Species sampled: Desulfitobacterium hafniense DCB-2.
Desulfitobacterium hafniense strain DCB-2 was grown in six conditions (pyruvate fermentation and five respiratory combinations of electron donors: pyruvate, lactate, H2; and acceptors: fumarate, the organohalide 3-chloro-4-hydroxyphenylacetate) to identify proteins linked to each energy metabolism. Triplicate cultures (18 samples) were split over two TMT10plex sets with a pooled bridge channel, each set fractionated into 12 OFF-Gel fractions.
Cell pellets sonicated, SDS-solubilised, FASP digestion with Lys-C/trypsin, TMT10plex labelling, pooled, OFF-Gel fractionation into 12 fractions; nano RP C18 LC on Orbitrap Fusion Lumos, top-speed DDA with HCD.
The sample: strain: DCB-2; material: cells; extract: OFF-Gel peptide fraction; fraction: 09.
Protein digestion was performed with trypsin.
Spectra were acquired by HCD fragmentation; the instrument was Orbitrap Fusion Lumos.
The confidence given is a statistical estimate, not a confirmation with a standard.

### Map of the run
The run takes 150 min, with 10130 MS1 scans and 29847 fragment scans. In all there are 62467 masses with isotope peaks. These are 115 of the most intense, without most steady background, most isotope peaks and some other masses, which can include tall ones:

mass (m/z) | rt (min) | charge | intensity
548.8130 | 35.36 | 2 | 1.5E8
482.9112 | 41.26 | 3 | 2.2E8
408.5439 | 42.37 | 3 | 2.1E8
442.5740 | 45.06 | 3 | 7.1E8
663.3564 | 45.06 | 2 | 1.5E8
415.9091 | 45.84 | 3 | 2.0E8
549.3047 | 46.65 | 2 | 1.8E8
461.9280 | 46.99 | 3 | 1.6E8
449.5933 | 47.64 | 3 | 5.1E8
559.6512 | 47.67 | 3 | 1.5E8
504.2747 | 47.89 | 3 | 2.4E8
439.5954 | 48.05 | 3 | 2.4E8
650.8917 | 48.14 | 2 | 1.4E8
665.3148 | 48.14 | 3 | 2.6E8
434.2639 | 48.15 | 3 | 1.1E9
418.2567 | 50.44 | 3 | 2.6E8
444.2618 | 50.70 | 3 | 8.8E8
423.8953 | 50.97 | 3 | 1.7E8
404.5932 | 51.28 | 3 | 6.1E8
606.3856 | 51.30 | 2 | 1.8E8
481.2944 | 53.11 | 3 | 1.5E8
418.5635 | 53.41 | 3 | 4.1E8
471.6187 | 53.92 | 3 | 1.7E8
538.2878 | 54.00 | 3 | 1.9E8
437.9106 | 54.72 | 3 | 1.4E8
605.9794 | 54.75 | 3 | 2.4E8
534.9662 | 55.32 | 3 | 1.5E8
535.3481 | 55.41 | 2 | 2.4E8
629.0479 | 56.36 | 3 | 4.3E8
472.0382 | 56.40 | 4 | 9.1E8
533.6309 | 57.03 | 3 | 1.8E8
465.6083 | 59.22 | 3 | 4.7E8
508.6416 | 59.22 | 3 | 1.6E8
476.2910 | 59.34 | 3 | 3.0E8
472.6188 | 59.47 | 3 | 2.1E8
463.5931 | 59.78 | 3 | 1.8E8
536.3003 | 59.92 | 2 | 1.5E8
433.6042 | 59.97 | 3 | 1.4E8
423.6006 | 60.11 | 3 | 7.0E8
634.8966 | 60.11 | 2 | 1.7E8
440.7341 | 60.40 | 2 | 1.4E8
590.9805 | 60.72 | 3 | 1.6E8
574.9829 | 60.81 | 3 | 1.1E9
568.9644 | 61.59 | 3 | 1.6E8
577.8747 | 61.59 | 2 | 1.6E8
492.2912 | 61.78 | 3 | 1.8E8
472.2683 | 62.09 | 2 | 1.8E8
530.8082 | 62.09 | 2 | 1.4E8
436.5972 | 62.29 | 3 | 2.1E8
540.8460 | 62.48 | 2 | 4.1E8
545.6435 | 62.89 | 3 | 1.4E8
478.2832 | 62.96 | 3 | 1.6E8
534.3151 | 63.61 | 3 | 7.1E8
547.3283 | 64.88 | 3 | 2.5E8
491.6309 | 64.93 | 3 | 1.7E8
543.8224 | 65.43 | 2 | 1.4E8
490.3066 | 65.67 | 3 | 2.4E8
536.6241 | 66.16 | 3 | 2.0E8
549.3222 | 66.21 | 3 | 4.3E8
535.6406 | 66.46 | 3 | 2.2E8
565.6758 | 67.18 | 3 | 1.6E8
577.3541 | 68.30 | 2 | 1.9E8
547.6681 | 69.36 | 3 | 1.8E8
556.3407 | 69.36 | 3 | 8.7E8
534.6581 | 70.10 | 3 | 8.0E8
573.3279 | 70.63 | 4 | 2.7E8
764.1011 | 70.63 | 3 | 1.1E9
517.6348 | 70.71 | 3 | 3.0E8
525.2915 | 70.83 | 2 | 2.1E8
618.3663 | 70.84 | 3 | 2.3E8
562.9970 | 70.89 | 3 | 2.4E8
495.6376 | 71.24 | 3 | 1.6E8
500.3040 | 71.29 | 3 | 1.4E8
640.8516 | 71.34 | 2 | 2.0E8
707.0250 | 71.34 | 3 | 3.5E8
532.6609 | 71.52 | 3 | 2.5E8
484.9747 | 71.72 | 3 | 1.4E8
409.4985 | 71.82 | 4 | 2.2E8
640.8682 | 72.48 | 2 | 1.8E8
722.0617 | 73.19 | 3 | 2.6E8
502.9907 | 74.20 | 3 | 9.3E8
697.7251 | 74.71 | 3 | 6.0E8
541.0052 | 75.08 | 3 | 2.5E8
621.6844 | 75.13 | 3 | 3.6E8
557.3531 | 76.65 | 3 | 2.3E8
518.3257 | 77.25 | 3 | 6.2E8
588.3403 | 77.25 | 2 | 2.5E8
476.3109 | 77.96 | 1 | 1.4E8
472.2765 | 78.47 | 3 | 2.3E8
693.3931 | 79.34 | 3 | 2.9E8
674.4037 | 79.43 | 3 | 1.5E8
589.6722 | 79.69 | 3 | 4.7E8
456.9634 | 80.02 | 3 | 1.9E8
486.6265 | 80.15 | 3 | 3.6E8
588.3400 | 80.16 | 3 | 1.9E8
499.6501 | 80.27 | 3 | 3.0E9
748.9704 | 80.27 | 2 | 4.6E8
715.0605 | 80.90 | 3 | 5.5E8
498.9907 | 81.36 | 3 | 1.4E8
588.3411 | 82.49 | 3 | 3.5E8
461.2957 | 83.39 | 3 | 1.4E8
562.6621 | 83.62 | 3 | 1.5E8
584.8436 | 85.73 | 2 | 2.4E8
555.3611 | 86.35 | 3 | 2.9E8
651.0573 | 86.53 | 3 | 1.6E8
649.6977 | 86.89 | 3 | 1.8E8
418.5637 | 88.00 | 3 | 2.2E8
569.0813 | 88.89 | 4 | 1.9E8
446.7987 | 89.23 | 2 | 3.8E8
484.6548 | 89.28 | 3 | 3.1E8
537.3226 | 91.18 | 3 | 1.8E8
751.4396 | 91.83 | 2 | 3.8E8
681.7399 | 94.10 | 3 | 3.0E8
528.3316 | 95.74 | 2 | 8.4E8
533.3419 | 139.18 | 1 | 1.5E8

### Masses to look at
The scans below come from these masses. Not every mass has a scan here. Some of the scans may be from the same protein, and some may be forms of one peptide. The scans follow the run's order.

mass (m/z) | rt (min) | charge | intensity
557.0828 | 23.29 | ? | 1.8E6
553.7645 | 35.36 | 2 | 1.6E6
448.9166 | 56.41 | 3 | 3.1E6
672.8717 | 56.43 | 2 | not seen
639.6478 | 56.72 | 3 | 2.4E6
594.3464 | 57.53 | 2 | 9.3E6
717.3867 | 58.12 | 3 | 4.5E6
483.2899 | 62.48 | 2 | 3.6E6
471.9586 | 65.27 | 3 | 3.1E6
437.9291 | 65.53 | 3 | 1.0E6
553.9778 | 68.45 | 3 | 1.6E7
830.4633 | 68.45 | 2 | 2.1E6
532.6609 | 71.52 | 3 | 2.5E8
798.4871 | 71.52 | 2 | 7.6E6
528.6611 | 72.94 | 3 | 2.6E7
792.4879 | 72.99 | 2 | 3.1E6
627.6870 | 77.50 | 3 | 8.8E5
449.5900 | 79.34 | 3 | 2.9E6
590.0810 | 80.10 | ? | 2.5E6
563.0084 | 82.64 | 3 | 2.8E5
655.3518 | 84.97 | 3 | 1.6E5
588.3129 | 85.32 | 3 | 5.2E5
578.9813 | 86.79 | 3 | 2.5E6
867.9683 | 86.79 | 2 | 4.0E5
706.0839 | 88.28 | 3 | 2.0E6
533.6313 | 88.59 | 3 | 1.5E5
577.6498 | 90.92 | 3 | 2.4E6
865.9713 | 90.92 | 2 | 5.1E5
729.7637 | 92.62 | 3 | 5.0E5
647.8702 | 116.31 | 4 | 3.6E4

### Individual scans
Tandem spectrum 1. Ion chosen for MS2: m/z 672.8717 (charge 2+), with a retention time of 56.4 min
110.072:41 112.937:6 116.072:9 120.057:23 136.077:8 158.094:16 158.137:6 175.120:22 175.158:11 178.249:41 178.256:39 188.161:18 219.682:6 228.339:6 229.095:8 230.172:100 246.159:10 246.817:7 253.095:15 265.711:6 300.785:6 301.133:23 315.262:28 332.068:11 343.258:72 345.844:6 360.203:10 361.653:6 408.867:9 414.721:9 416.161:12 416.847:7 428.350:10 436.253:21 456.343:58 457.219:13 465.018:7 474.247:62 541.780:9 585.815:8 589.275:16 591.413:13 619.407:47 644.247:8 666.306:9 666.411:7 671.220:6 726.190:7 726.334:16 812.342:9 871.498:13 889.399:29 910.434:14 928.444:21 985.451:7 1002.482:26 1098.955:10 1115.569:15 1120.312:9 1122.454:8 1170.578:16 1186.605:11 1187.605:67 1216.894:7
Annotation: y1 = 175.12, y2 = 246.16, y3 = 360.20, y4 = 474.25, y5 = 589.28, y6 = 726.33, y7 = 889.40, y8 = 1002.48, b1 = 343.26, b2 = 456.34, b3 = 619.41, b5 = 871.50, b5^2 = 436.25, b8^2 = 585.82, y1-NH3 = 158.09, y4-NH3 = 457.22, y8-NH3 = 985.45, b7-NH3^2 = 541.78, a1 = 315.26, a2 = 428.35, a3 = 591.41, int. NN = 229.10, int. HD = 253.10, int. YH = 301.13, int. YHD = 416.16, immonium H = 110.07, immonium Y = 136.08, intact tag = 230.17
Sequence: (+229.16)-LIYHDNNAR
Posterior probability: 99%
Alternative assignments: -
Source protein: a variant or close relative of Molybdopterin oxidoreductase (Dhaf_1950, B8FR75)

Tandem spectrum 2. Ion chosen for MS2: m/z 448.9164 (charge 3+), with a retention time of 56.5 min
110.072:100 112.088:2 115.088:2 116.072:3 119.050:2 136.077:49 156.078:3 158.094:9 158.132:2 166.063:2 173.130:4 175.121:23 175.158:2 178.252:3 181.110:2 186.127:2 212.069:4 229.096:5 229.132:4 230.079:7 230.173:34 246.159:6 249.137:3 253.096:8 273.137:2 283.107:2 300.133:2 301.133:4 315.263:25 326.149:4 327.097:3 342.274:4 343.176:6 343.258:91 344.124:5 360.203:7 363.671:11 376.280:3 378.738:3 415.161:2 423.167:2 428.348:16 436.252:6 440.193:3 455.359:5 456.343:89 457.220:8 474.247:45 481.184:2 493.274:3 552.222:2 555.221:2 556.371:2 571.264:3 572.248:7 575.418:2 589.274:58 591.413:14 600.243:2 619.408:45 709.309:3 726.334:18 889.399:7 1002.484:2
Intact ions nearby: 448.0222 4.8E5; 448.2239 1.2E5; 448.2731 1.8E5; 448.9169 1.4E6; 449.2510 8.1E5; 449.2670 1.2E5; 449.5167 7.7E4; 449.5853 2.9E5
The same neutral mass as scan 1, in a different charge state and at about the same time. Shared peaks include that scan's y1, y2, y3, y4, y5, y6, y7 and y8.
Annotation: y1 = 175.12, y2 = 246.16, y3 = 360.20, y4 = 474.25, y5 = 589.27, y6 = 726.33, y6^2 = 363.67, y7 = 889.40, y8 = 1002.48, b1 = 343.26, b2 = 456.34, b3 = 619.41, b4^2 = 378.74, b5^2 = 436.25, b6^2 = 493.27, y1-NH3 = 158.09, y2-NH3 = 229.13, y3-NH3 = 343.18, y4-NH3 = 457.22, y5-H2O = 571.26, y5-NH3 = 572.25, y6-NH3 = 709.31, a1 = 315.26, a2 = 428.35, a3 = 591.41, int. NN = 229.10, int. DN = 230.08, int. HD = 253.10, int. YH-CO = 273.14, int. NNA = 300.13, int. YH = 301.13, int. DNN = 344.12, int. DNNA = 415.16, int. HDNN = 481.18, immonium H = 110.07, immonium R-NH3 = 112.09, immonium Y = 136.08, intact tag = 230.17
Sequence: (+229.16)-LIYHDNNAR
Posterior probability: 99%
Alternative assignments: -
Source protein: a variant or close relative of Molybdopterin oxidoreductase (Dhaf_1950, B8FR75)

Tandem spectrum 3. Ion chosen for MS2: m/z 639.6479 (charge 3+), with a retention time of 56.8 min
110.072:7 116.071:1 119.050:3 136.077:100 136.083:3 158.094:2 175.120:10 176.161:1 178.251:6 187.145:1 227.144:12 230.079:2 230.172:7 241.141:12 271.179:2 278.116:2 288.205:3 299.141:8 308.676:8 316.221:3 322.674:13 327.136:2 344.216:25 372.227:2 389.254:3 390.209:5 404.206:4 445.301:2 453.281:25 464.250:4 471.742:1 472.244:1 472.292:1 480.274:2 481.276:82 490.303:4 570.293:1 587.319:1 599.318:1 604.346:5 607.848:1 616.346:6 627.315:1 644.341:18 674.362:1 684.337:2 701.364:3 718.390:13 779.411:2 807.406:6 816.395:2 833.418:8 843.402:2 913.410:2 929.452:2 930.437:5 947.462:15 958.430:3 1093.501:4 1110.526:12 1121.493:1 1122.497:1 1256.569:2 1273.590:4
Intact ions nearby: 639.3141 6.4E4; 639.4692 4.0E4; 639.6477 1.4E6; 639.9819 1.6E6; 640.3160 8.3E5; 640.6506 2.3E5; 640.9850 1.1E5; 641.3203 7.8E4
Annotation: y1 = 175.12, y2 = 288.21, y3 = 389.25, y4 = 490.30, y5 = 604.35, y6 = 718.39, y7 = 833.42, y8 = 947.46, y9 = 1110.53, y10 = 1273.59, b1 = 344.22, b2 = 481.28, b2^2 = 241.14, b3 = 644.34, b3^2 = 322.67, b4 = 807.41, b4^2 = 404.21, y1-NH3 = 158.09, y2-NH3 = 271.18, y3-NH3 = 372.23, y4-H2O = 472.29, y5-NH3 = 587.32, y6-NH3 = 701.36, y7-NH3 = 816.40, y8-H2O = 929.45, y8-NH3 = 930.44, y9-NH3 = 1093.50, y10-NH3 = 1256.57, b2-NH3 = 464.25, b3-NH3 = 627.32, a1 = 316.22, a2 = 453.28, a3 = 616.35, a4 = 779.41, int. ND = 230.08, int. YN = 278.12, int. YY-CO = 299.14, int. YY = 327.14, immonium H = 110.07, immonium Y = 136.08, intact tag = 230.17
Sequence: (+229.16)-NHYYYNDNNTTIR
Posterior probability: 99%
Alternative assignments: -
Source protein: Uncharacterized protein (Dhaf_2923, B8FYM3)

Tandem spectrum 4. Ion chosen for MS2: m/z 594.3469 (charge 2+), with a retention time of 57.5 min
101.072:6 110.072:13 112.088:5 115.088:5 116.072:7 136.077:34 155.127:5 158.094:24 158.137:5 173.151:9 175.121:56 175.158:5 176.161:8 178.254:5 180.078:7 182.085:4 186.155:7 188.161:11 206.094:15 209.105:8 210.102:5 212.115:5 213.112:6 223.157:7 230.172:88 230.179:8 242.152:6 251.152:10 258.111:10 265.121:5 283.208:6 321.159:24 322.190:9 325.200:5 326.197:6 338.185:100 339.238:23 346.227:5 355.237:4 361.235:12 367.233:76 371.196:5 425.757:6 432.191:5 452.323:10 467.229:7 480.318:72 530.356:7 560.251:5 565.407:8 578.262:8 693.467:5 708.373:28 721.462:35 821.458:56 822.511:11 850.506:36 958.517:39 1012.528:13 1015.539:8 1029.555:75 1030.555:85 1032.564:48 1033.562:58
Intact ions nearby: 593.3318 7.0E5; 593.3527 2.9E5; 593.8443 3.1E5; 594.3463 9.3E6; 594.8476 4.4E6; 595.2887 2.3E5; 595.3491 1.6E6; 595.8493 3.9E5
Annotation: y1 = 175.12, y2 = 338.19, y3 = 467.23, y5 = 708.37, y6 = 821.46, b1 = 367.23, b2 = 480.32, b4 = 721.46, b4^2 = 361.24, b5 = 850.51, b5^2 = 425.76, y1-NH3 = 158.09, y2-NH3 = 321.16, y4-NH3 = 578.26, a1 = 339.24, a2 = 452.32, a3 = 565.41, a4 = 693.47, a5 = 822.51, int. IQ = 242.15, int. QE = 258.11, int. LIQ = 355.24, int. IQE = 371.20, immonium Q = 101.07, immonium H = 110.07, immonium R-NH3 = 112.09, immonium Y = 136.08, intact tag = 230.17
Sequence: (+229.16)-HLIQEYR
Posterior probability: 95%
Alternative assignments: -
Source protein: Uracil-DNA glycosylase (ung, B8FSV8)

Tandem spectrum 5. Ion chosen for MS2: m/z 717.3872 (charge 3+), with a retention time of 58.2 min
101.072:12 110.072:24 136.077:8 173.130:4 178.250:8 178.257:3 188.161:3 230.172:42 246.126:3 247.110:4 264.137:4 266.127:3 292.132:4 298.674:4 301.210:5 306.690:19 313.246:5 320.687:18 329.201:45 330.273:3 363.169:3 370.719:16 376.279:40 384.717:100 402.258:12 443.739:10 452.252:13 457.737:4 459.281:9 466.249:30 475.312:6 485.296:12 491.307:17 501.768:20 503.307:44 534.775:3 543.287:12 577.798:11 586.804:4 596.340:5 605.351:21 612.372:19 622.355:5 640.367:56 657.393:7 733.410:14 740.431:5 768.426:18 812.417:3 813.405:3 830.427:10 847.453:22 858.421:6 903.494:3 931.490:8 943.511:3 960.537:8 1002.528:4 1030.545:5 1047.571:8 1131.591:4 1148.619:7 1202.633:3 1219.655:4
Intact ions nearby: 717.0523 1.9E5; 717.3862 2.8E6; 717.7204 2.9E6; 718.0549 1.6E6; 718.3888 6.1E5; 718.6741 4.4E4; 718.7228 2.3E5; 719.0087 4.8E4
Annotation: y1 = 376.28, y2 = 491.31, y3 = 605.35, y4 = 733.41, y5 = 847.45, y6 = 960.54, y7 = 1047.57, y8 = 1148.62, y9 = 1219.66, b1 = 301.21, b2 = 402.26, b3 = 503.31, b4 = 640.37, b4^2 = 320.69, b5 = 768.43, b5^2 = 384.72, b6 = 931.49, b6^2 = 466.25, b7 = 1002.53, b7^2 = 501.77, b13^2 = 830.43, y6-NH3 = 943.51, y7-NH3 = 1030.55, y8-NH3 = 1131.59, y9-NH3 = 1202.63, b3-H2O = 485.30, b4-H2O = 622.36, b6-NH3^2 = 457.74, b8-H2O^2 = 543.29, b9-H2O^2 = 586.80, a3 = 475.31, a4 = 612.37, a5 = 740.43, a6 = 903.49, int. QY-CO = 264.14, int. HQ = 266.13, int. QY = 292.13, int. QYA = 363.17, immonium Q = 101.07, immonium H = 110.07, immonium Y = 136.08, intact tag = 230.17
Sequence: (+229.16)-ATTHQYATSLNQNDK(+229.16)
Posterior probability: 99%
Alternative assignments: -
Source protein: Putative amidase domain-containing protein (Dhaf_2504, B8FUB8)

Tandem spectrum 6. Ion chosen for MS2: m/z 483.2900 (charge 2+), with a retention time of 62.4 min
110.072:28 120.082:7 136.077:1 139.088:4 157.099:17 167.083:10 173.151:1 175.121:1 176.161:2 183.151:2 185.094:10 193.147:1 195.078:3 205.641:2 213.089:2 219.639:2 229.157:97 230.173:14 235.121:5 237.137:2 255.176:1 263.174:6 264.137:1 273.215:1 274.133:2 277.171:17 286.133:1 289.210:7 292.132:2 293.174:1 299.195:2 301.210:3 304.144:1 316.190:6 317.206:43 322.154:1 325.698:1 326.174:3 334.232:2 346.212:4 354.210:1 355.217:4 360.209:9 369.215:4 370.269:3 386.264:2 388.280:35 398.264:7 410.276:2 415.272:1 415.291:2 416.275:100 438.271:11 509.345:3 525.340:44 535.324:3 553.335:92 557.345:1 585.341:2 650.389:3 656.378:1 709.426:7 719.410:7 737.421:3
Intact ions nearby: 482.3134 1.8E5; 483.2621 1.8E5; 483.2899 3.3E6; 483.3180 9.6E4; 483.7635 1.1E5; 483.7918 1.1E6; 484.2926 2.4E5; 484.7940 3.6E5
Annotation: y2 = 229.16, y3 = 316.19, b1 = 317.21, b2 = 416.28, b3 = 553.34, b4 = 650.39, b4^2 = 325.70, b5 = 737.42, b5^2 = 369.22, b2-H2O = 398.26, b3-H2O = 535.32, b5-H2O = 719.41, b5-H2O^2 = 360.21, a1 = 289.21, a2 = 388.28, a3 = 525.34, a5 = 709.43, int. PS-CO = 157.10, int. PS-H2O = 167.08, int. PS = 185.09, int. HP = 235.12, int. VH = 237.14, int. HPS-H2O = 304.14, int. HPS = 322.15, immonium H = 110.07, intact tag = 230.17
Sequence: (+229.16)-SVHPSPL
Posterior probability: 90%
Alternative assignments: -
Source protein: Uracil-DNA glycosylase (ung, B8FSV8)

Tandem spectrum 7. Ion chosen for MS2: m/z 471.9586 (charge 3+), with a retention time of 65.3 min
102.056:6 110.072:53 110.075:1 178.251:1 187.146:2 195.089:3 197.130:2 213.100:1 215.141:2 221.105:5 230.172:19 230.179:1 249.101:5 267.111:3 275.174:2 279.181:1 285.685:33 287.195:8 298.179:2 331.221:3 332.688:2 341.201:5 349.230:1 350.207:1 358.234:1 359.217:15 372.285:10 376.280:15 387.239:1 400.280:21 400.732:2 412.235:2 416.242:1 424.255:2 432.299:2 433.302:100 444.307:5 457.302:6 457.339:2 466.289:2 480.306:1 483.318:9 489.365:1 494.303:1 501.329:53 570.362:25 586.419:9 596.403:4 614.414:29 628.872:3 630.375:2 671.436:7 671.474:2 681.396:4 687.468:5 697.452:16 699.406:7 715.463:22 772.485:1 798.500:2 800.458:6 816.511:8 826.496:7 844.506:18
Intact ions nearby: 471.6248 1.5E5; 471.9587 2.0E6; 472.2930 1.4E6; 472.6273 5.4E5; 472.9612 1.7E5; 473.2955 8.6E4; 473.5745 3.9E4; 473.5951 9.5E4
Annotation: y1 = 376.28, y2 = 433.30, y3 = 570.36, y3^2 = 285.69, y4 = 699.41, y4^2 = 350.21, y5 = 800.46, y5^2 = 400.73, b1 = 287.20, b2 = 400.28, b3 = 501.33, b4 = 614.41, b5 = 715.46, b6 = 844.51, y4-H2O = 681.40, y4-H2O^2 = 341.20, b3-H2O = 483.32, b4-H2O = 596.40, b5-H2O = 697.45, b6-H2O = 826.50, a2 = 372.29, a4 = 586.42, a5 = 687.47, a6 = 816.51, int. IT-CO = 187.15, int. HG = 195.09, int. IT-H2O = 197.13, int. IT = 215.14, int. EH-H2O = 249.10, int. EH = 267.11, immonium E = 102.06, immonium H = 110.07, intact tag = 230.17
Sequence: (+229.16)-GITLTEHGK(+229.16)
Posterior probability: 99%
Alternative assignments: -
Source protein: Transcriptional regulator, LysR family (Dhaf_0616, B8FV36)

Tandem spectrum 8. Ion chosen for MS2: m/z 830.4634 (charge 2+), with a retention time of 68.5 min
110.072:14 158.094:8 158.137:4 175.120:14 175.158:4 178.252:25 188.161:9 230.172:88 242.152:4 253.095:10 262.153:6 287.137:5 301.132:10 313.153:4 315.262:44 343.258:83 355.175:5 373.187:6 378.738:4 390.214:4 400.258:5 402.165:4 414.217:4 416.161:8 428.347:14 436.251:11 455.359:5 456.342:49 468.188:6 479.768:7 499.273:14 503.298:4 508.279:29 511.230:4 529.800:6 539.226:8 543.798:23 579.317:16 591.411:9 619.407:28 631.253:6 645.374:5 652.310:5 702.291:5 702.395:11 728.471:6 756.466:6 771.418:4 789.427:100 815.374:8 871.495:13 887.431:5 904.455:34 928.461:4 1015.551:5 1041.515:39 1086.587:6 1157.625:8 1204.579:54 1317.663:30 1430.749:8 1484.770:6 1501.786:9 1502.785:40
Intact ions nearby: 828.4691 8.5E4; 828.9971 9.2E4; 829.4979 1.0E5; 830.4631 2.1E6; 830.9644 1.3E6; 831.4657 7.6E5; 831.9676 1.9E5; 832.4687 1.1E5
Annotation: y1 = 175.12, y2 = 262.15, y3 = 390.21, y4 = 503.30, y6 = 645.37, y7 = 702.40, y8 = 789.43, y9 = 904.46, y10 = 1041.52, y11 = 1204.58, y12 = 1317.66, b1 = 343.26, b2 = 456.34, b3 = 619.41, b4 = 756.47, b5 = 871.50, b6^2 = 479.77, b7 = 1015.55, b7^2 = 508.28, b8 = 1086.59, b8^2 = 543.80, b9 = 1157.63, b9^2 = 579.32, y1-NH3 = 158.09, y3-NH3 = 373.19, y8-H2O = 771.42, y9-NH3 = 887.43, b7-H2O^2 = 499.27, a1 = 315.26, a2 = 428.35, a3 = 591.41, a4 = 728.47, int. LQ = 242.15, int. HD = 253.10, int. SGAA = 287.14, int. YH = 301.13, int. IYH = 414.22, int. YHD = 416.16, immonium H = 110.07, intact tag = 230.17
Sequence: (+229.16)-LIYHDSGAALQSR
Posterior probability: 99%
Alternative assignments: -
Source protein: Molybdopterin oxidoreductase (Dhaf_1950, B8FR75)

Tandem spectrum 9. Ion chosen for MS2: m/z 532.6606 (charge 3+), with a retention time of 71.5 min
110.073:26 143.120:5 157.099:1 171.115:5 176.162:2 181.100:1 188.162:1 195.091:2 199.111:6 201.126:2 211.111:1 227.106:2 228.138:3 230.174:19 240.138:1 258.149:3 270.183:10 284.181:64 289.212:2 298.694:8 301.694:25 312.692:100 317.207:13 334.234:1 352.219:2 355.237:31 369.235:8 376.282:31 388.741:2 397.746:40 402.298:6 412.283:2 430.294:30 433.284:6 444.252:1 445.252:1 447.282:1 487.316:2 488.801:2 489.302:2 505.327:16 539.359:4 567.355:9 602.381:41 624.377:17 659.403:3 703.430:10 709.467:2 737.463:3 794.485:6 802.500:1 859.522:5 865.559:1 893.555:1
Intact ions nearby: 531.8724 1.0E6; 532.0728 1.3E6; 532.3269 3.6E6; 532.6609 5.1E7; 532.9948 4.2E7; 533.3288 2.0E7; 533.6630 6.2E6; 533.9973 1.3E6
Annotation: y1 = 376.28, y2 = 505.33, y3 = 602.38, y3^2 = 301.69, y4 = 703.43, y4^2 = 352.22, y5 = 802.50, y6 = 859.52, b1 = 317.21, b2 = 430.29, b3 = 567.36, b3^2 = 284.18, b4 = 624.38, b4^2 = 312.69, b5 = 737.46, b5^2 = 369.24, b6 = 794.49, b6^2 = 397.75, b7 = 893.56, b7^2 = 447.28, y2-H2O = 487.32, b2-H2O = 412.28, b6-H2O^2 = 388.74, b8-H2O^2 = 488.80, a1 = 289.21, a2 = 402.30, a3 = 539.36, a5 = 709.47, a7 = 865.56, int. GI-CO = 143.12, int. GV = 157.10, int. GI = 171.12, int. TP-H2O = 181.10, int. HG = 195.09, int. TP = 199.11, int. VT = 201.13, int. PE = 227.11, int. GIG = 228.14, int. GVT-H2O = 240.14, int. GVT = 258.15, int. IGV = 270.18, immonium H = 110.07, intact tag = 230.17, b8-H2O^2 13C = 489.30
Sequence: (+229.16)-SLHGIGVTPEK(+229.16)
Posterior probability: 99%
Alternative assignments: -
Source protein: ATPase AAA-2 domain protein (Dhaf_0389, B8G1T3)

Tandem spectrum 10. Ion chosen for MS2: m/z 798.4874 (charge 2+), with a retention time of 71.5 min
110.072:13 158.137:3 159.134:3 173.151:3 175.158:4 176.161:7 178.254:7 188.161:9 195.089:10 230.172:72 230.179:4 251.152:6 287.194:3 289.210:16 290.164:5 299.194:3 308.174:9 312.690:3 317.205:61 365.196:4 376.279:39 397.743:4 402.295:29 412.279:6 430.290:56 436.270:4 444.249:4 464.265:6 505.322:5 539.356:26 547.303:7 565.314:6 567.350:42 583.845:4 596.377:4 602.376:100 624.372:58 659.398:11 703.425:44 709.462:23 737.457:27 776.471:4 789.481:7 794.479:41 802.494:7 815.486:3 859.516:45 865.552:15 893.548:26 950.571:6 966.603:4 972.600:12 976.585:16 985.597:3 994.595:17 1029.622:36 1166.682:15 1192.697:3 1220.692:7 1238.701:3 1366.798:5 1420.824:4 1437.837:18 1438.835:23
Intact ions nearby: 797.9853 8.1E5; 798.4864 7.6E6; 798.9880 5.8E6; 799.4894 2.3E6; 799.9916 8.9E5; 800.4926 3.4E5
Same neutral mass as scan 9, at another charge and at about the same time. Recurring here: that scan's b6^2, b7, y1, y2, y3, y4, y5 and y6.
Annotation: y1 = 376.28, y2 = 505.32, y3 = 602.38, y4 = 703.43, y5 = 802.49, y6 = 859.52, y7 = 972.60, y8 = 1029.62, y9 = 1166.68, y9^2 = 583.85, b1 = 317.21, b2 = 430.29, b3 = 567.35, b4 = 624.37, b5 = 737.46, b6 = 794.48, b6^2 = 397.74, b7 = 893.55, b8 = 994.60, b10 = 1220.69, b2-H2O = 412.28, b6-H2O = 776.47, b8-H2O = 976.59, a1 = 289.21, a2 = 402.30, a3 = 539.36, a4 = 596.38, a5 = 709.46, a7 = 865.55, a8 = 966.60, a10 = 1192.70, prec-H2O^2 = 789.48, int. HG = 195.09, int. LH = 251.15, int. LHG = 308.17, int. HGIG = 365.20, immonium H = 110.07, intact tag = 230.17
Sequence: (+229.16)-SLHGIGVTPEK(+229.16)
Posterior probability: 99%
Alternative assignments: -
Source protein: ATPase AAA-2 domain protein (Dhaf_0389, B8G1T3)

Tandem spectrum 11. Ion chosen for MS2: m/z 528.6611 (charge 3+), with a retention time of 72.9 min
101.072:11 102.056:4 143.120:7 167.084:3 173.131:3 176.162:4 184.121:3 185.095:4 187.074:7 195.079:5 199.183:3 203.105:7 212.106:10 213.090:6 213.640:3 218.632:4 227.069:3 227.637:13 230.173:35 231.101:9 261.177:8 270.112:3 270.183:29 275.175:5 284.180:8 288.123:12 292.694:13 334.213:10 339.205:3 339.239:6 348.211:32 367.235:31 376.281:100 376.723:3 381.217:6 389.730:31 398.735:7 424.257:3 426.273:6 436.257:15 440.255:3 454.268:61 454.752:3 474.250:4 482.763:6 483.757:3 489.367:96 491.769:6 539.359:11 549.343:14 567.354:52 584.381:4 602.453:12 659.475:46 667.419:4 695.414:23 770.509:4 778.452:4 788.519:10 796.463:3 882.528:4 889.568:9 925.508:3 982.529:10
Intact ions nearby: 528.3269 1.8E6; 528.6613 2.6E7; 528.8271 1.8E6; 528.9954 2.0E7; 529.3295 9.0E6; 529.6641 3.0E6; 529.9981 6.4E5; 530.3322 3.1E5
Annotation: y1 = 376.28, y2 = 489.37, y3 = 602.45, y4 = 659.48, y5 = 788.52, y6 = 889.57, b1 = 367.24, b1^2 = 184.12, b2 = 454.27, b2^2 = 227.64, b3 = 567.35, b3^2 = 284.18, b4 = 695.41, b4^2 = 348.21, b5 = 796.46, b5^2 = 398.74, b6 = 925.51, b7 = 982.53, b7^2 = 491.77, y5-H2O = 770.51, b2-H2O = 436.26, b2-H2O^2 = 218.63, b3-H2O = 549.34, b3-H2O^2 = 275.18, b4-H2O^2 = 339.21, b5-H2O = 778.45, b5-H2O^2 = 389.73, b7-H2O^2 = 482.76, a1 = 339.24, a2 = 426.27, a3 = 539.36, a4 = 667.42, int. EG = 187.07, int. TE-CO = 203.11, int. TE-H2O = 213.09, int. TE = 231.10, int. TEG-H2O = 270.11, int. TEG = 288.12, immonium Q = 101.07, immonium E = 102.06, intact tag = 230.17
Sequence: (+229.16)-HSLQTEGLLK(+229.16)
Posterior probability: 99%
Alternative assignments: -
Source protein: ATPase AAA-2 domain protein (Dhaf_0389, B8G1T3)

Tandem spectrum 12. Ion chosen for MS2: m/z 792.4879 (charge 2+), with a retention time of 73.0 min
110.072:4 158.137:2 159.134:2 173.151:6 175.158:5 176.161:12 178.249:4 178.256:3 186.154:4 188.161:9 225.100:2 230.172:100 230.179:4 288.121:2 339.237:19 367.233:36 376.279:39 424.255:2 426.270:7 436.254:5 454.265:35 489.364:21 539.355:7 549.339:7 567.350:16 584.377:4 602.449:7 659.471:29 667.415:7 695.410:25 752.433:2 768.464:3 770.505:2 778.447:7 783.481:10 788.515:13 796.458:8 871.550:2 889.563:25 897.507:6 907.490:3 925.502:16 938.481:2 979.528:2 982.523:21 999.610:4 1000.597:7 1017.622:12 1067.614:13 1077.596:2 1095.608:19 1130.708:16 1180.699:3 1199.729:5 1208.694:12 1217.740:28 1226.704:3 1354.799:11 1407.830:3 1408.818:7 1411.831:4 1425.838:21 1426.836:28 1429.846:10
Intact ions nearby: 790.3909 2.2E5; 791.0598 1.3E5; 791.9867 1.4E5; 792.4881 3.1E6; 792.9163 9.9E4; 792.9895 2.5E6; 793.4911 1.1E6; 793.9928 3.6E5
Same neutral mass as scan 11, in a different charge state and at about the same time. Shared peaks include scan 11's b6, b7, y1, y2, y3, y4, y5 and y6.
Annotation: y1 = 376.28, y2 = 489.36, y3 = 602.45, y4 = 659.47, y5 = 788.52, y6 = 889.56, y7 = 1017.62, y8 = 1130.71, y9 = 1217.74, b1 = 367.23, b2 = 454.27, b3 = 567.35, b4 = 695.41, b5 = 796.46, b6 = 925.50, b7 = 982.52, b8 = 1095.61, b9 = 1208.69, y5-H2O = 770.51, y6-H2O = 871.55, y7-H2O = 999.61, y7-NH3 = 1000.60, y9-H2O = 1199.73, b2-H2O = 436.25, b3-H2O = 549.34, b5-H2O = 778.45, b6-H2O = 907.49, b8-H2O = 1077.60, a1 = 339.24, a2 = 426.27, a3 = 539.36, a4 = 667.42, a5 = 768.46, a6 = 897.51, a8 = 1067.61, a9 = 1180.70, prec-H2O^2 = 783.48, int. TEG = 288.12, immonium H = 110.07, intact tag = 230.17
Sequence: (+229.16)-HSLQTEGLLK(+229.16)
Posterior probability: 99%
Alternative assignments: -
Source protein: ATPase AAA-2 domain protein (Dhaf_0389, B8G1T3)

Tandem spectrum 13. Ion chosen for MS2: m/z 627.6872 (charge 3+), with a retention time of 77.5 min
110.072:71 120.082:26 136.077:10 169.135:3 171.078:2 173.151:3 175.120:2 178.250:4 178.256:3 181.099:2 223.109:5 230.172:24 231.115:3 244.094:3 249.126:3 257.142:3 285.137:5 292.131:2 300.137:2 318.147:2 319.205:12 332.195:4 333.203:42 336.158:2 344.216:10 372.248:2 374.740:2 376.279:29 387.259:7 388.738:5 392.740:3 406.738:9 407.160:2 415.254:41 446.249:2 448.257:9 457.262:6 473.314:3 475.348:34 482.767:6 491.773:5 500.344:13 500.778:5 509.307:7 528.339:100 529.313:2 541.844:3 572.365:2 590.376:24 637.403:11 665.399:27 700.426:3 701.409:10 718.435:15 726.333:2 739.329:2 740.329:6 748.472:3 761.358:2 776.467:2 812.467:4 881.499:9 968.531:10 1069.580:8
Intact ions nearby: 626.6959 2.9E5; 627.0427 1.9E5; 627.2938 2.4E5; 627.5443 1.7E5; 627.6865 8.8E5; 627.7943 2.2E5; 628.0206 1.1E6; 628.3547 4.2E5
Annotation: y1 = 376.28, y2 = 475.35, y3 = 590.38, y4 = 718.44, y5 = 881.50, y6 = 968.53, y7 = 1069.58, b1 = 344.22, b2 = 415.25, b3 = 528.34, b4 = 665.40, b4^2 = 333.20, b5 = 812.47, b5^2 = 406.74, b6^2 = 457.26, b7^2 = 500.78, y3-H2O = 572.37, y4-H2O = 700.43, y4-NH3 = 701.41, b6-H2O^2 = 448.26, b7-H2O^2 = 491.77, a2 = 387.26, a3 = 500.34, a4 = 637.40, int. FT-H2O = 231.12, int. QD = 244.09, int. FT = 249.13, int. HF-CO = 257.14, int. HF = 285.14, int. YQ = 292.13, int. FTS-H2O = 318.15, int. FTS = 336.16, int. YQD = 407.16, immonium H = 110.07, immonium F = 120.08, immonium Y = 136.08, intact tag = 230.17
Sequence: (+229.16)-NALHFTSYQDVK(+229.16)
Posterior probability: 99%
Alternative assignments: -
Source protein: Uracil-DNA glycosylase (ung, B8FSV8)

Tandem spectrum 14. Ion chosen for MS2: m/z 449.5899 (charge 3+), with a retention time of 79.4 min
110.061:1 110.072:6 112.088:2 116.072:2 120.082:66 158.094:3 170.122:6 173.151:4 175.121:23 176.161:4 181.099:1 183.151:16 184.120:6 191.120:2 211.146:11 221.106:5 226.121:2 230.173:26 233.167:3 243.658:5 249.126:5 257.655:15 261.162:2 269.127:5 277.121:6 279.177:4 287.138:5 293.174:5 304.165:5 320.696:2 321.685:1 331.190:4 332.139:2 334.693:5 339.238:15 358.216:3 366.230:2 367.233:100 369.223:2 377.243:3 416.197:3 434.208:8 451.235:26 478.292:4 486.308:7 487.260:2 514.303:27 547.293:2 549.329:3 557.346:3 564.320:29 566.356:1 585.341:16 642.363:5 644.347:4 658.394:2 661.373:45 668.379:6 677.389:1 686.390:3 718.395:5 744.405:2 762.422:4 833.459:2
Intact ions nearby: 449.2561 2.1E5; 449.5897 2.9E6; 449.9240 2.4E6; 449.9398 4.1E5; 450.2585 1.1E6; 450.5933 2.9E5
Annotation: y1 = 175.12, y2 = 304.17, y3 = 451.24, y3^2 = 226.12, y4 = 564.32, y5 = 661.37, y5^2 = 331.19, y6 = 762.42, y7 = 833.46, b1 = 367.23, b1^2 = 184.12, b2 = 514.30, b2^2 = 257.66, b3 = 585.34, b3^2 = 293.17, b4 = 686.39, y1-NH3 = 158.09, y2-NH3 = 287.14, y3-NH3 = 434.21, y4-NH3 = 547.29, y5-NH3 = 644.35, y6-H2O = 744.41, b4-H2O = 668.38, b4-H2O^2 = 334.69, a1 = 339.24, a2 = 486.31, a3 = 557.35, a4 = 658.39, int. PL-CO = 183.15, int. PL = 211.15, int. LF-CO = 233.17, int. FE-CO = 249.13, int. LF = 261.16, int. FE = 277.12, int. PLF = 358.22, int. PLFE = 487.26, immonium H = 110.07, immonium R-NH3 = 112.09, immonium F = 120.08, intact tag = 230.17
Sequence: (+229.16)-HFATPLFER
Posterior probability: 99%
Alternative assignments: -
Source protein: Transcriptional regulator, LysR family (Dhaf_0616, B8FV36)

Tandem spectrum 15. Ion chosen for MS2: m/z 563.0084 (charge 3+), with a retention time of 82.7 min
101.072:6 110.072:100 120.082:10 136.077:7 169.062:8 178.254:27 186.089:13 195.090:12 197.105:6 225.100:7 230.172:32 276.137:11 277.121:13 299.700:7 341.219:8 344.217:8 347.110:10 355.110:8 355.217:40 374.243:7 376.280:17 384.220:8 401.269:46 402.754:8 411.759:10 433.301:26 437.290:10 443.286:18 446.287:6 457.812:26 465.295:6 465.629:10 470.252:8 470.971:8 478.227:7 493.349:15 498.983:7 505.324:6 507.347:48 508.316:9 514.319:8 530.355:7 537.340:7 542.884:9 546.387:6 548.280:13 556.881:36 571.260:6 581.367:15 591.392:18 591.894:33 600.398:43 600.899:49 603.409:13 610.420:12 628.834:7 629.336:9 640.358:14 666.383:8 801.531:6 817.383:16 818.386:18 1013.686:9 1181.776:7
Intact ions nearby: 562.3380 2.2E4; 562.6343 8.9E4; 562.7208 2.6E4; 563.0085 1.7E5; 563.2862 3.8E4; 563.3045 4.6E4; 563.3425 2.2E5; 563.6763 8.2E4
Annotation: b3 = 801.53, b3^2 = 401.27, b4^2 = 457.81, b5 = 1013.69, b5^2 = 507.35, b6^2 = 556.88, b7^2 = 600.40, y2-H2O = 276.14, y2-NH3 = 277.12, b7-H2O = 1181.78, b7-H2O^2 = 591.39, immonium Q = 101.07, immonium H = 110.07, immonium F = 120.08, intact tag = 230.17, b7^2 13C = 600.90
Sequence: (+229.16)-K(+229.16)VDLVVSHGQF
Posterior probability: 90%
Alternative assignments: -
Source protein: Molybdopterin oxidoreductase (Dhaf_1950, B8FR75)

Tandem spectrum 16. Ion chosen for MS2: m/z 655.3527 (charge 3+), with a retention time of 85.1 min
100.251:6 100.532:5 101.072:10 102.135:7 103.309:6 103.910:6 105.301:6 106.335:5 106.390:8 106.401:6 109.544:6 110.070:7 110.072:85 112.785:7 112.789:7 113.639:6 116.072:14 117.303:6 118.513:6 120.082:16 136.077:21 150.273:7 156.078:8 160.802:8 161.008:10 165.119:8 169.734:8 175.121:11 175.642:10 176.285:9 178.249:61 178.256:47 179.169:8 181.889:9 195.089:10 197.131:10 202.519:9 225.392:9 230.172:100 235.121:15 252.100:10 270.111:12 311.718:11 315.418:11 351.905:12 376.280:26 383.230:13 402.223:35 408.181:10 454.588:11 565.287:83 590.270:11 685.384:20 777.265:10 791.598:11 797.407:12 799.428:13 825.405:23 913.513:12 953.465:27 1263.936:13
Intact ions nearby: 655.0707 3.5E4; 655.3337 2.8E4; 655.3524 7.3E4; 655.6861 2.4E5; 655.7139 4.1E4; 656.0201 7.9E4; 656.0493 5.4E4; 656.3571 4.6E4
Annotation: y1 = 175.12, y5 = 685.38, y6 = 799.43, b2 = 402.22, b3 = 565.29, b5 = 825.41, b6 = 953.47, a5 = 797.41, immonium Q = 101.07, immonium H = 110.07, immonium Y = 136.08, intact tag = 230.17
Sequence: (+229.16)-GDYPYQVINPHYLR
Posterior probability: 60%
Alternative assignments: (+229.16)-GDYPYQVLNPHYLR [30%]
The I/L forms fit the peaks equally well.
Source protein: Molybdopterin oxidoreductase (Dhaf_1950, B8FR75)

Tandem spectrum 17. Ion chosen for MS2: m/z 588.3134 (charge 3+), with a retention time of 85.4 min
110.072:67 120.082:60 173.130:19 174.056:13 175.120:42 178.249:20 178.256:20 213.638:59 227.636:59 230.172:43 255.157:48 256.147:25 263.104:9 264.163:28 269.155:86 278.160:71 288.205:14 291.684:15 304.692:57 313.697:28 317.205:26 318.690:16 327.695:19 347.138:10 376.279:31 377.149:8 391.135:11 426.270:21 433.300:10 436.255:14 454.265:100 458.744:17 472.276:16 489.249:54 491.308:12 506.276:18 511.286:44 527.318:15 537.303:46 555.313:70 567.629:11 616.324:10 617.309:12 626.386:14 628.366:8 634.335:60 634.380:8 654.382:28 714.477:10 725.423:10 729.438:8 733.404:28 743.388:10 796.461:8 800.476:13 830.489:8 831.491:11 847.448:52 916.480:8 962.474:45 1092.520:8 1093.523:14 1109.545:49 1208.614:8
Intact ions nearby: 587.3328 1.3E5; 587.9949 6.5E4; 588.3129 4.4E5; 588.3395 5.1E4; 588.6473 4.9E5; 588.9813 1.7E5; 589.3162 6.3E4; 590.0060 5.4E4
Annotation: y1 = 175.12, y2 = 288.21, y3 = 506.28, y4 = 634.34, y5 = 733.40, y6 = 847.45, y7 = 962.47, y8 = 1109.55, y9 = 1208.61, b1 = 317.21, b2 = 454.27, b2^2 = 227.64, b3 = 555.31, b3^2 = 278.16, b4 = 654.38, b4^2 = 327.70, b6 = 916.48, b6^2 = 458.74, y3-NH3 = 489.25, y4-H2O = 616.32, y4-NH3 = 617.31, y8-NH3 = 1092.52, b2-H2O = 436.26, b3-H2O = 537.30, b3-H2O^2 = 269.16, b4-H2O^2 = 318.69, a2 = 426.27, a3 = 527.32, a4 = 626.39, int. FD = 263.10, int. QW(+31.99) = 347.14, int. FDN = 377.15, immonium H = 110.07, immonium F = 120.08, intact tag = 230.17
Sequence: (+229.16)-SHTVFDNVQW(+31.99)LR
Posterior probability: 90%
Alternative assignments: -
Source protein: Molybdopterin oxidoreductase (Dhaf_1950, B8FR75)

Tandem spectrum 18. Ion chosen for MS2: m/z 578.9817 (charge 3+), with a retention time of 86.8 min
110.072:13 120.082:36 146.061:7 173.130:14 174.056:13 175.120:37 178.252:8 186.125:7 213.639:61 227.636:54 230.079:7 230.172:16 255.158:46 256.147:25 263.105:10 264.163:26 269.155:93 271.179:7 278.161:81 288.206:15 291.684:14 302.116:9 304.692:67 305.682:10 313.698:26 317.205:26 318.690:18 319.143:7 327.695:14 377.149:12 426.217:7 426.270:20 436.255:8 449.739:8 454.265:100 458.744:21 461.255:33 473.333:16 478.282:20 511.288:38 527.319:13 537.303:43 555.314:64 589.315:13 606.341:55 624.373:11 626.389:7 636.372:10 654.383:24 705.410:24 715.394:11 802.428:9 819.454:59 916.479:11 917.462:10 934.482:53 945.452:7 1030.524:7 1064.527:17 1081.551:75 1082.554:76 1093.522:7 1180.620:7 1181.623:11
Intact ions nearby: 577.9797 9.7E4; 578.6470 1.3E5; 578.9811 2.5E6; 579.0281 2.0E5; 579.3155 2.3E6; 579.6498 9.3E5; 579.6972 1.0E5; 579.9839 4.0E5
Relative to scan 17, this peptide measures about 28.00 Da lighter. Shared peaks include that scan's b3, b3^2, b4, b4^2, b6, b6^2, y1 and y2. Moved by the same mass: scan 17's y3 to 478.28, y4 to 606.34, y5 to 705.41, y6 to 819.45, y7 to 934.48.
Annotation: y1 = 175.12, y2 = 288.21, y3 = 478.28, y4 = 606.34, y5 = 705.41, y6 = 819.45, y7 = 934.48, y8 = 1081.55, y9 = 1180.62, b1 = 317.21, b2 = 454.27, b2^2 = 227.64, b3 = 555.31, b3^2 = 278.16, b4 = 654.38, b4^2 = 327.70, b6 = 916.48, b6^2 = 458.74, b7 = 1030.52, y2-NH3 = 271.18, y3-NH3 = 461.26, y4-NH3 = 589.32, y6-NH3 = 802.43, y7-NH3 = 917.46, y8-NH3 = 1064.53, b2-H2O = 436.26, b3-H2O = 537.30, b3-H2O^2 = 269.16, b4-H2O = 636.37, b4-H2O^2 = 318.69, b6-H2O^2 = 449.74, a2 = 426.27, a3 = 527.32, a4 = 626.39, int. DN = 230.08, int. FD = 263.11, int. QW(+3.99) = 319.14, int. FDN = 377.15, immonium H = 110.07, immonium F = 120.08, intact tag = 230.17, y8 13C = 1082.55
Sequence: (+229.16)-SHTVFDNVQW(+3.99)LR
Posterior probability: 90%
Alternative assignments: -
Source protein: Molybdopterin oxidoreductase (Dhaf_1950, B8FR75)

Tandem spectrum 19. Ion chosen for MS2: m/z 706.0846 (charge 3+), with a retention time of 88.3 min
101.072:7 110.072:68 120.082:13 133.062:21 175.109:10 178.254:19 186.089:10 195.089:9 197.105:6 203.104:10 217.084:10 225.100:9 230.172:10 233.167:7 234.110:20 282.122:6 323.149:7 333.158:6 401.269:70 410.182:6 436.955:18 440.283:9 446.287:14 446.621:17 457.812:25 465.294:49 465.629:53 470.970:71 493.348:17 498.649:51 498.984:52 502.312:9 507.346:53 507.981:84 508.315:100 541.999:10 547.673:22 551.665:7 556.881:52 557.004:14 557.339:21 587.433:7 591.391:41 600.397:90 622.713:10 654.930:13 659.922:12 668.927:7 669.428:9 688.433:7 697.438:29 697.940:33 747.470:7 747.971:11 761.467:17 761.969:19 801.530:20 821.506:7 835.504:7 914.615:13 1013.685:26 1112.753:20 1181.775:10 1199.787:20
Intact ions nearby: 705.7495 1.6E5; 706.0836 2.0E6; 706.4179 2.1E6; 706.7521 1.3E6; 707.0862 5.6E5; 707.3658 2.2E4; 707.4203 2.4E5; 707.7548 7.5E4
Relative to scan 15, the neutral mass is about 429.23 Da heavier. Shared peaks include scan 15's b3, b3^2, b4^2, b5, b5^2, b6^2 and b7^2.
Annotation: y1 = 133.06, y2 = 234.11, b1 = 587.43, b3 = 801.53, b3^2 = 401.27, b4 = 914.62, b4^2 = 457.81, b5 = 1013.69, b5^2 = 507.35, b6 = 1112.75, b6^2 = 556.88, b7 = 1199.79, b7^2 = 600.40, b8^2 = 668.93, b9^2 = 697.44, b10^2 = 761.47, y2-NH3 = 217.08, b7-H2O = 1181.78, b7-H2O^2 = 591.39, b8-H2O^2 = 659.92, b9-H2O^2 = 688.43, int. TT-CO = 175.11, int. GQ = 186.09, int. HG = 195.09, int. SH-CO = 197.11, int. TT = 203.10, int. SH = 225.10, int. SHG = 282.12, int. HGQ = 323.15, int. GQF = 333.16, int. SHGQ = 410.18, immonium Q = 101.07, immonium H = 110.07, immonium F = 120.08, intact tag = 230.17, b8^2 13C = 669.43, b9^2 13C = 697.94, b10^2 13C = 761.97
Sequence: (+229.16)-K(+229.16)VDLVVSHGQFLTTN
Posterior probability: 99%
Alternative assignments: -
Source protein: Molybdopterin oxidoreductase (Dhaf_1950, B8FR75)

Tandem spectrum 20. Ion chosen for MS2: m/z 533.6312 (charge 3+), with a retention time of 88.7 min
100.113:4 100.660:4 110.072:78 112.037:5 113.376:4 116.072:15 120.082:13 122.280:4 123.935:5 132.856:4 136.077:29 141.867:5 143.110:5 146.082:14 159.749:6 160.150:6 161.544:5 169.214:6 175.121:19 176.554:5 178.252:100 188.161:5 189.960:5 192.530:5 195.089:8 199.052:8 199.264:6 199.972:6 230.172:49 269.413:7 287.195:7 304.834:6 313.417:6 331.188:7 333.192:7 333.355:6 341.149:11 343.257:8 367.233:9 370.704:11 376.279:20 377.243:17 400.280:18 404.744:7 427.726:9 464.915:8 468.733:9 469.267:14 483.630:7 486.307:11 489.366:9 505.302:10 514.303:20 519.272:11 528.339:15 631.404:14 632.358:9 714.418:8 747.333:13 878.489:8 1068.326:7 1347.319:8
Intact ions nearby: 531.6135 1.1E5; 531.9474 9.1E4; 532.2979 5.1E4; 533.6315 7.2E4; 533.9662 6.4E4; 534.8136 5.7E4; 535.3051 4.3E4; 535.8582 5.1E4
Annotation: y1 = 175.12, y3 = 333.19, y4 = 519.27, y5 = 632.36, b1 = 377.24, b2 = 514.30, b4^2 = 370.70, b5^2 = 427.73, a2 = 486.31, int. PEN = 341.15, immonium H = 110.07, immonium F = 120.08, intact tag = 230.17
Sequence: (+229.16)-FHPENIIWSAR
Posterior probability: 95%
Alternative assignments: -
Source protein: Thioredoxin (Dhaf_1822, B8FQH5)

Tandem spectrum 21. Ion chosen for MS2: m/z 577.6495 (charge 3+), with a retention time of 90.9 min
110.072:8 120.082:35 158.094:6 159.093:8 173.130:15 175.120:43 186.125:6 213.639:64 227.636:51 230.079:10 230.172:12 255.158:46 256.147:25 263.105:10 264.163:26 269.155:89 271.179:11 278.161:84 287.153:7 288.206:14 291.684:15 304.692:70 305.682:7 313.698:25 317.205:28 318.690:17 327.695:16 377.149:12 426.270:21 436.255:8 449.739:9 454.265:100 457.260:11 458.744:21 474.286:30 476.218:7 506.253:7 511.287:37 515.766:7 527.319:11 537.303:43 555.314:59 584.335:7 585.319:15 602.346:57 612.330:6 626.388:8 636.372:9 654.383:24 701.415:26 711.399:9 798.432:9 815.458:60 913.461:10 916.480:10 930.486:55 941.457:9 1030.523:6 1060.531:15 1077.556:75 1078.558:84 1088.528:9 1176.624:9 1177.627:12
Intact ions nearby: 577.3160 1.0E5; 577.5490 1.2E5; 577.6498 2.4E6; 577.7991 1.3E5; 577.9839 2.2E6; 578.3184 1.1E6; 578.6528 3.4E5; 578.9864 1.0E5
Compared with scan 18, this peptide measures about 4.00 Da lighter. Shared peaks include scan 18's b3^2, b4, b4^2, b6, b6^2, b7, y1 and y2. Moved by the same mass: that scan's y3 to 474.29, y4 to 602.35, y5 to 701.42, y6 to 815.46, y7 to 930.49.
Annotation: y1 = 175.12, y2 = 288.21, y3 = 474.29, y4 = 602.35, y5 = 701.42, y6 = 815.46, y7 = 930.49, y8 = 1077.56, y9 = 1176.62, b1 = 317.21, b2 = 454.27, b2^2 = 227.64, b3 = 555.31, b3^2 = 278.16, b4 = 654.38, b4^2 = 327.70, b6 = 916.48, b6^2 = 458.74, b7 = 1030.52, b7^2 = 515.77, y1-NH3 = 158.09, y2-NH3 = 271.18, y3-NH3 = 457.26, y4-H2O = 584.34, y4-NH3 = 585.32, y6-NH3 = 798.43, y7-NH3 = 913.46, y8-NH3 = 1060.53, b2-H2O = 436.26, b3-H2O = 537.30, b3-H2O^2 = 269.16, b4-H2O = 636.37, b4-H2O^2 = 318.69, b6-H2O^2 = 449.74, a2 = 426.27, a3 = 527.32, a4 = 626.39, int. DN = 230.08, int. FD = 263.11, int. FDN = 377.15, int. VFDN = 476.22, immonium H = 110.07, immonium F = 120.08, immonium W = 159.09, intact tag = 230.17, y8 13C = 1078.56, y9 13C = 1177.63
Sequence: (+229.16)-SHTVFDNVQWLR
Posterior probability: 99%
Alternative assignments: -
Source protein: Molybdopterin oxidoreductase (Dhaf_1950, B8FR75)

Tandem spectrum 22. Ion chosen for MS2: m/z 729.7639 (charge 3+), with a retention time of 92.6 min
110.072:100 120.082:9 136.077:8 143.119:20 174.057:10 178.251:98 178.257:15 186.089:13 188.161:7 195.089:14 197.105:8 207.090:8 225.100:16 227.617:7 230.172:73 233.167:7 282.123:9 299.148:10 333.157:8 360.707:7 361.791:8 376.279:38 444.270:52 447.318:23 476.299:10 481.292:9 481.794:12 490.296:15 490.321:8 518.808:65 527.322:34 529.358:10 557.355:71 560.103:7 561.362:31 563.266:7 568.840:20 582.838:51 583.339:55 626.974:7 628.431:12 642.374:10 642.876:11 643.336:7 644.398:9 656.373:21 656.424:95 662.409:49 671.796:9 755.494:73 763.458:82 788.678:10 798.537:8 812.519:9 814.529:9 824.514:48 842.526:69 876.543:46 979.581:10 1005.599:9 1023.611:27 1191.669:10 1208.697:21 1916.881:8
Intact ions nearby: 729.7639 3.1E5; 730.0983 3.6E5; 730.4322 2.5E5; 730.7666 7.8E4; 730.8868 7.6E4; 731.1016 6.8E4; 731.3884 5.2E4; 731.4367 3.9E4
Annotation: y1 = 376.28, y2 = 447.32, y3 = 561.36, y4 = 662.41, y5 = 763.46, y6 = 876.54, y7 = 1023.61, y9 = 1208.70, b2 = 444.27, b3 = 557.36, b4 = 656.42, b5 = 755.49, b6 = 842.53, b7 = 979.58, b7^2 = 490.30, b8^2 = 518.81, b9^2 = 582.84, b10^2 = 656.37, y4-H2O = 644.40, y7-H2O = 1005.60, y9-NH3 = 1191.67, b6-H2O = 824.51, b7-H2O^2 = 481.29, a3 = 529.36, a4 = 628.43, a6 = 814.53, int. GQ = 186.09, int. HG = 195.09, int. SH-CO = 197.11, int. SH-H2O = 207.09, int. SH = 225.10, int. SHG = 282.12, int. GQF = 333.16, immonium H = 110.07, immonium F = 120.08, intact tag = 230.17, b9^2 13C = 583.34
Sequence: (+229.16)-VDLVVSHGQFLTTNAK(+229.16)
Posterior probability: 99%
Alternative assignments: -
Source protein: Molybdopterin oxidoreductase (Dhaf_1950, B8FR75)

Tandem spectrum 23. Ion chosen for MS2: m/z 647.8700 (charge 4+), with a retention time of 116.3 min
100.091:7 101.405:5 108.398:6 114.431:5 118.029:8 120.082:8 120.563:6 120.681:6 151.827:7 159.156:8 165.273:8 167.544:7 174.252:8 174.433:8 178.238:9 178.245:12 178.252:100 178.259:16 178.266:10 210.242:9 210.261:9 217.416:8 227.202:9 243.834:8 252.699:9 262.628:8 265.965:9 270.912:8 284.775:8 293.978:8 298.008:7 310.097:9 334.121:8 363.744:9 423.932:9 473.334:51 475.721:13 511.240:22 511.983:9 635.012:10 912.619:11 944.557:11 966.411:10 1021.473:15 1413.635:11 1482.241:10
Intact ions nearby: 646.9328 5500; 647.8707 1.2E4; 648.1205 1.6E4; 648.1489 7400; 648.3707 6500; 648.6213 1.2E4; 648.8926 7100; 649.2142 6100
Annotation: y2 = 473.33, b6^2 = 475.72, b7 = 1021.47, b7^2 = 511.24, immonium F = 120.08
Sequence: (+229.16)-M(+15.99)HFSSDAPINLNALLFVPK(+229.16)
Posterior probability: 60%
Alternative assignments: -
Source protein: Chaperone protein HtpG (htpG, Q24VT7), if the peptide is right

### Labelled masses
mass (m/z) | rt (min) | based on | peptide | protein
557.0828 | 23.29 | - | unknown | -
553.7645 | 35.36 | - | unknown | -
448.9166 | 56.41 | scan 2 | (+229.16)-LIYHDNNAR | a variant or close relative of Molybdopterin oxidoreductase (B8FR75)
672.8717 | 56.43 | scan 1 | (+229.16)-LIYHDNNAR | a variant or close relative of Molybdopterin oxidoreductase (B8FR75)
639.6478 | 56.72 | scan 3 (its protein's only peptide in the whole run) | (+229.16)-NHYYYNDNNTTIR | Uncharacterized protein (B8FYM3) (rests on one peptide)
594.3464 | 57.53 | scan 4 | (+229.16)-HLIQEYR | ung
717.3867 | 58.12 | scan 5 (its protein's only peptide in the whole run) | (+229.16)-ATTHQYATSLNQNDK(+229.16) | Putative amidase domain-containing protein (B8FUB8) (rests on one peptide)
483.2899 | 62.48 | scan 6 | (+229.16)-SVHPSPL | ung
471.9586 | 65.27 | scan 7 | (+229.16)-GITLTEHGK(+229.16) | Transcriptional regulator, LysR family (B8FV36)
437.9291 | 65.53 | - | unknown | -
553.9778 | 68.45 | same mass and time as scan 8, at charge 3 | (+229.16)-LIYHDSGAALQSR | Molybdopterin oxidoreductase (B8FR75)
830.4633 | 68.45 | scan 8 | (+229.16)-LIYHDSGAALQSR | Molybdopterin oxidoreductase (B8FR75)
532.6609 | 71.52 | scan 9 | (+229.16)-SLHGIGVTPEK(+229.16) | ATPase AAA-2 domain protein (B8G1T3)
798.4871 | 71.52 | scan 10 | (+229.16)-SLHGIGVTPEK(+229.16) | ATPase AAA-2 domain protein (B8G1T3)
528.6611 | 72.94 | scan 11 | (+229.16)-HSLQTEGLLK(+229.16) | ATPase AAA-2 domain protein (B8G1T3)
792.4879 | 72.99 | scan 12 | (+229.16)-HSLQTEGLLK(+229.16) | ATPase AAA-2 domain protein (B8G1T3)
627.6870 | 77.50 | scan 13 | (+229.16)-NALHFTSYQDVK(+229.16) | ung
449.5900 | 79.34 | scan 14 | (+229.16)-HFATPLFER | Transcriptional regulator, LysR family (B8FV36)
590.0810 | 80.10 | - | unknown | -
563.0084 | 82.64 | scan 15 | (+229.16)-K(+229.16)VDLVVSHGQF | Molybdopterin oxidoreductase (B8FR75)
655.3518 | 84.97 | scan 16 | (+229.16)-GDYPYQVINPHYLR (I or L uncertain) | Molybdopterin oxidoreductase (B8FR75)
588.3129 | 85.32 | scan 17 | (+229.16)-SHTVFDNVQW(+31.99)LR | Molybdopterin oxidoreductase (B8FR75)
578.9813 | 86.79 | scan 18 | (+229.16)-SHTVFDNVQW(+3.99)LR | Molybdopterin oxidoreductase (B8FR75)
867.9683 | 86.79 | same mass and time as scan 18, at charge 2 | (+229.16)-SHTVFDNVQW(+3.99)LR | Molybdopterin oxidoreductase (B8FR75)
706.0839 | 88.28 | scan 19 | (+229.16)-K(+229.16)VDLVVSHGQFLTTN | Molybdopterin oxidoreductase (B8FR75)
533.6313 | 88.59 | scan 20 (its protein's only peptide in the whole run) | (+229.16)-FHPENIIWSAR | Thioredoxin (B8FQH5) (rests on one peptide)
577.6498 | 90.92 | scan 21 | (+229.16)-SHTVFDNVQWLR | Molybdopterin oxidoreductase (B8FR75)
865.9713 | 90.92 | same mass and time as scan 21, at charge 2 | (+229.16)-SHTVFDNVQWLR | Molybdopterin oxidoreductase (B8FR75)
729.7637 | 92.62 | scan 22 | (+229.16)-VDLVVSHGQFLTTNAK(+229.16) | Molybdopterin oxidoreductase (B8FR75)
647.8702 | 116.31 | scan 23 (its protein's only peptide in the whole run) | (+229.16)-M(+15.99)HFSSDAPINLNALLFVPK(+229.16) (uncertain) | htpG, if the peptide is right (rests on one peptide)

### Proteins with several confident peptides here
- Scans 1, 2, 8, 15, 16, 17, 18, 19, 21 and 22: 7 peptides of Molybdopterin oxidoreductase (Dhaf_1950, B8FR75) or of its close relatives.
- Scans 4, 6 and 13: 3 peptides of Uracil-DNA glycosylase (ung, B8FSV8). These scans cover residues 27-33, 46-57 and 183-189 of its 223 residues.
- Scans 7 and 14: 2 peptides of Transcriptional regulator, LysR family (Dhaf_0616, B8FV36). These scans cover residues 42-50 and 54-62 of its 302 residues.
- Scans 9, 10, 11 and 12: 2 peptides of ATPase AAA-2 domain protein (Dhaf_0389, B8G1T3). These scans cover residues 48-58 and 720-729 of its 826 residues.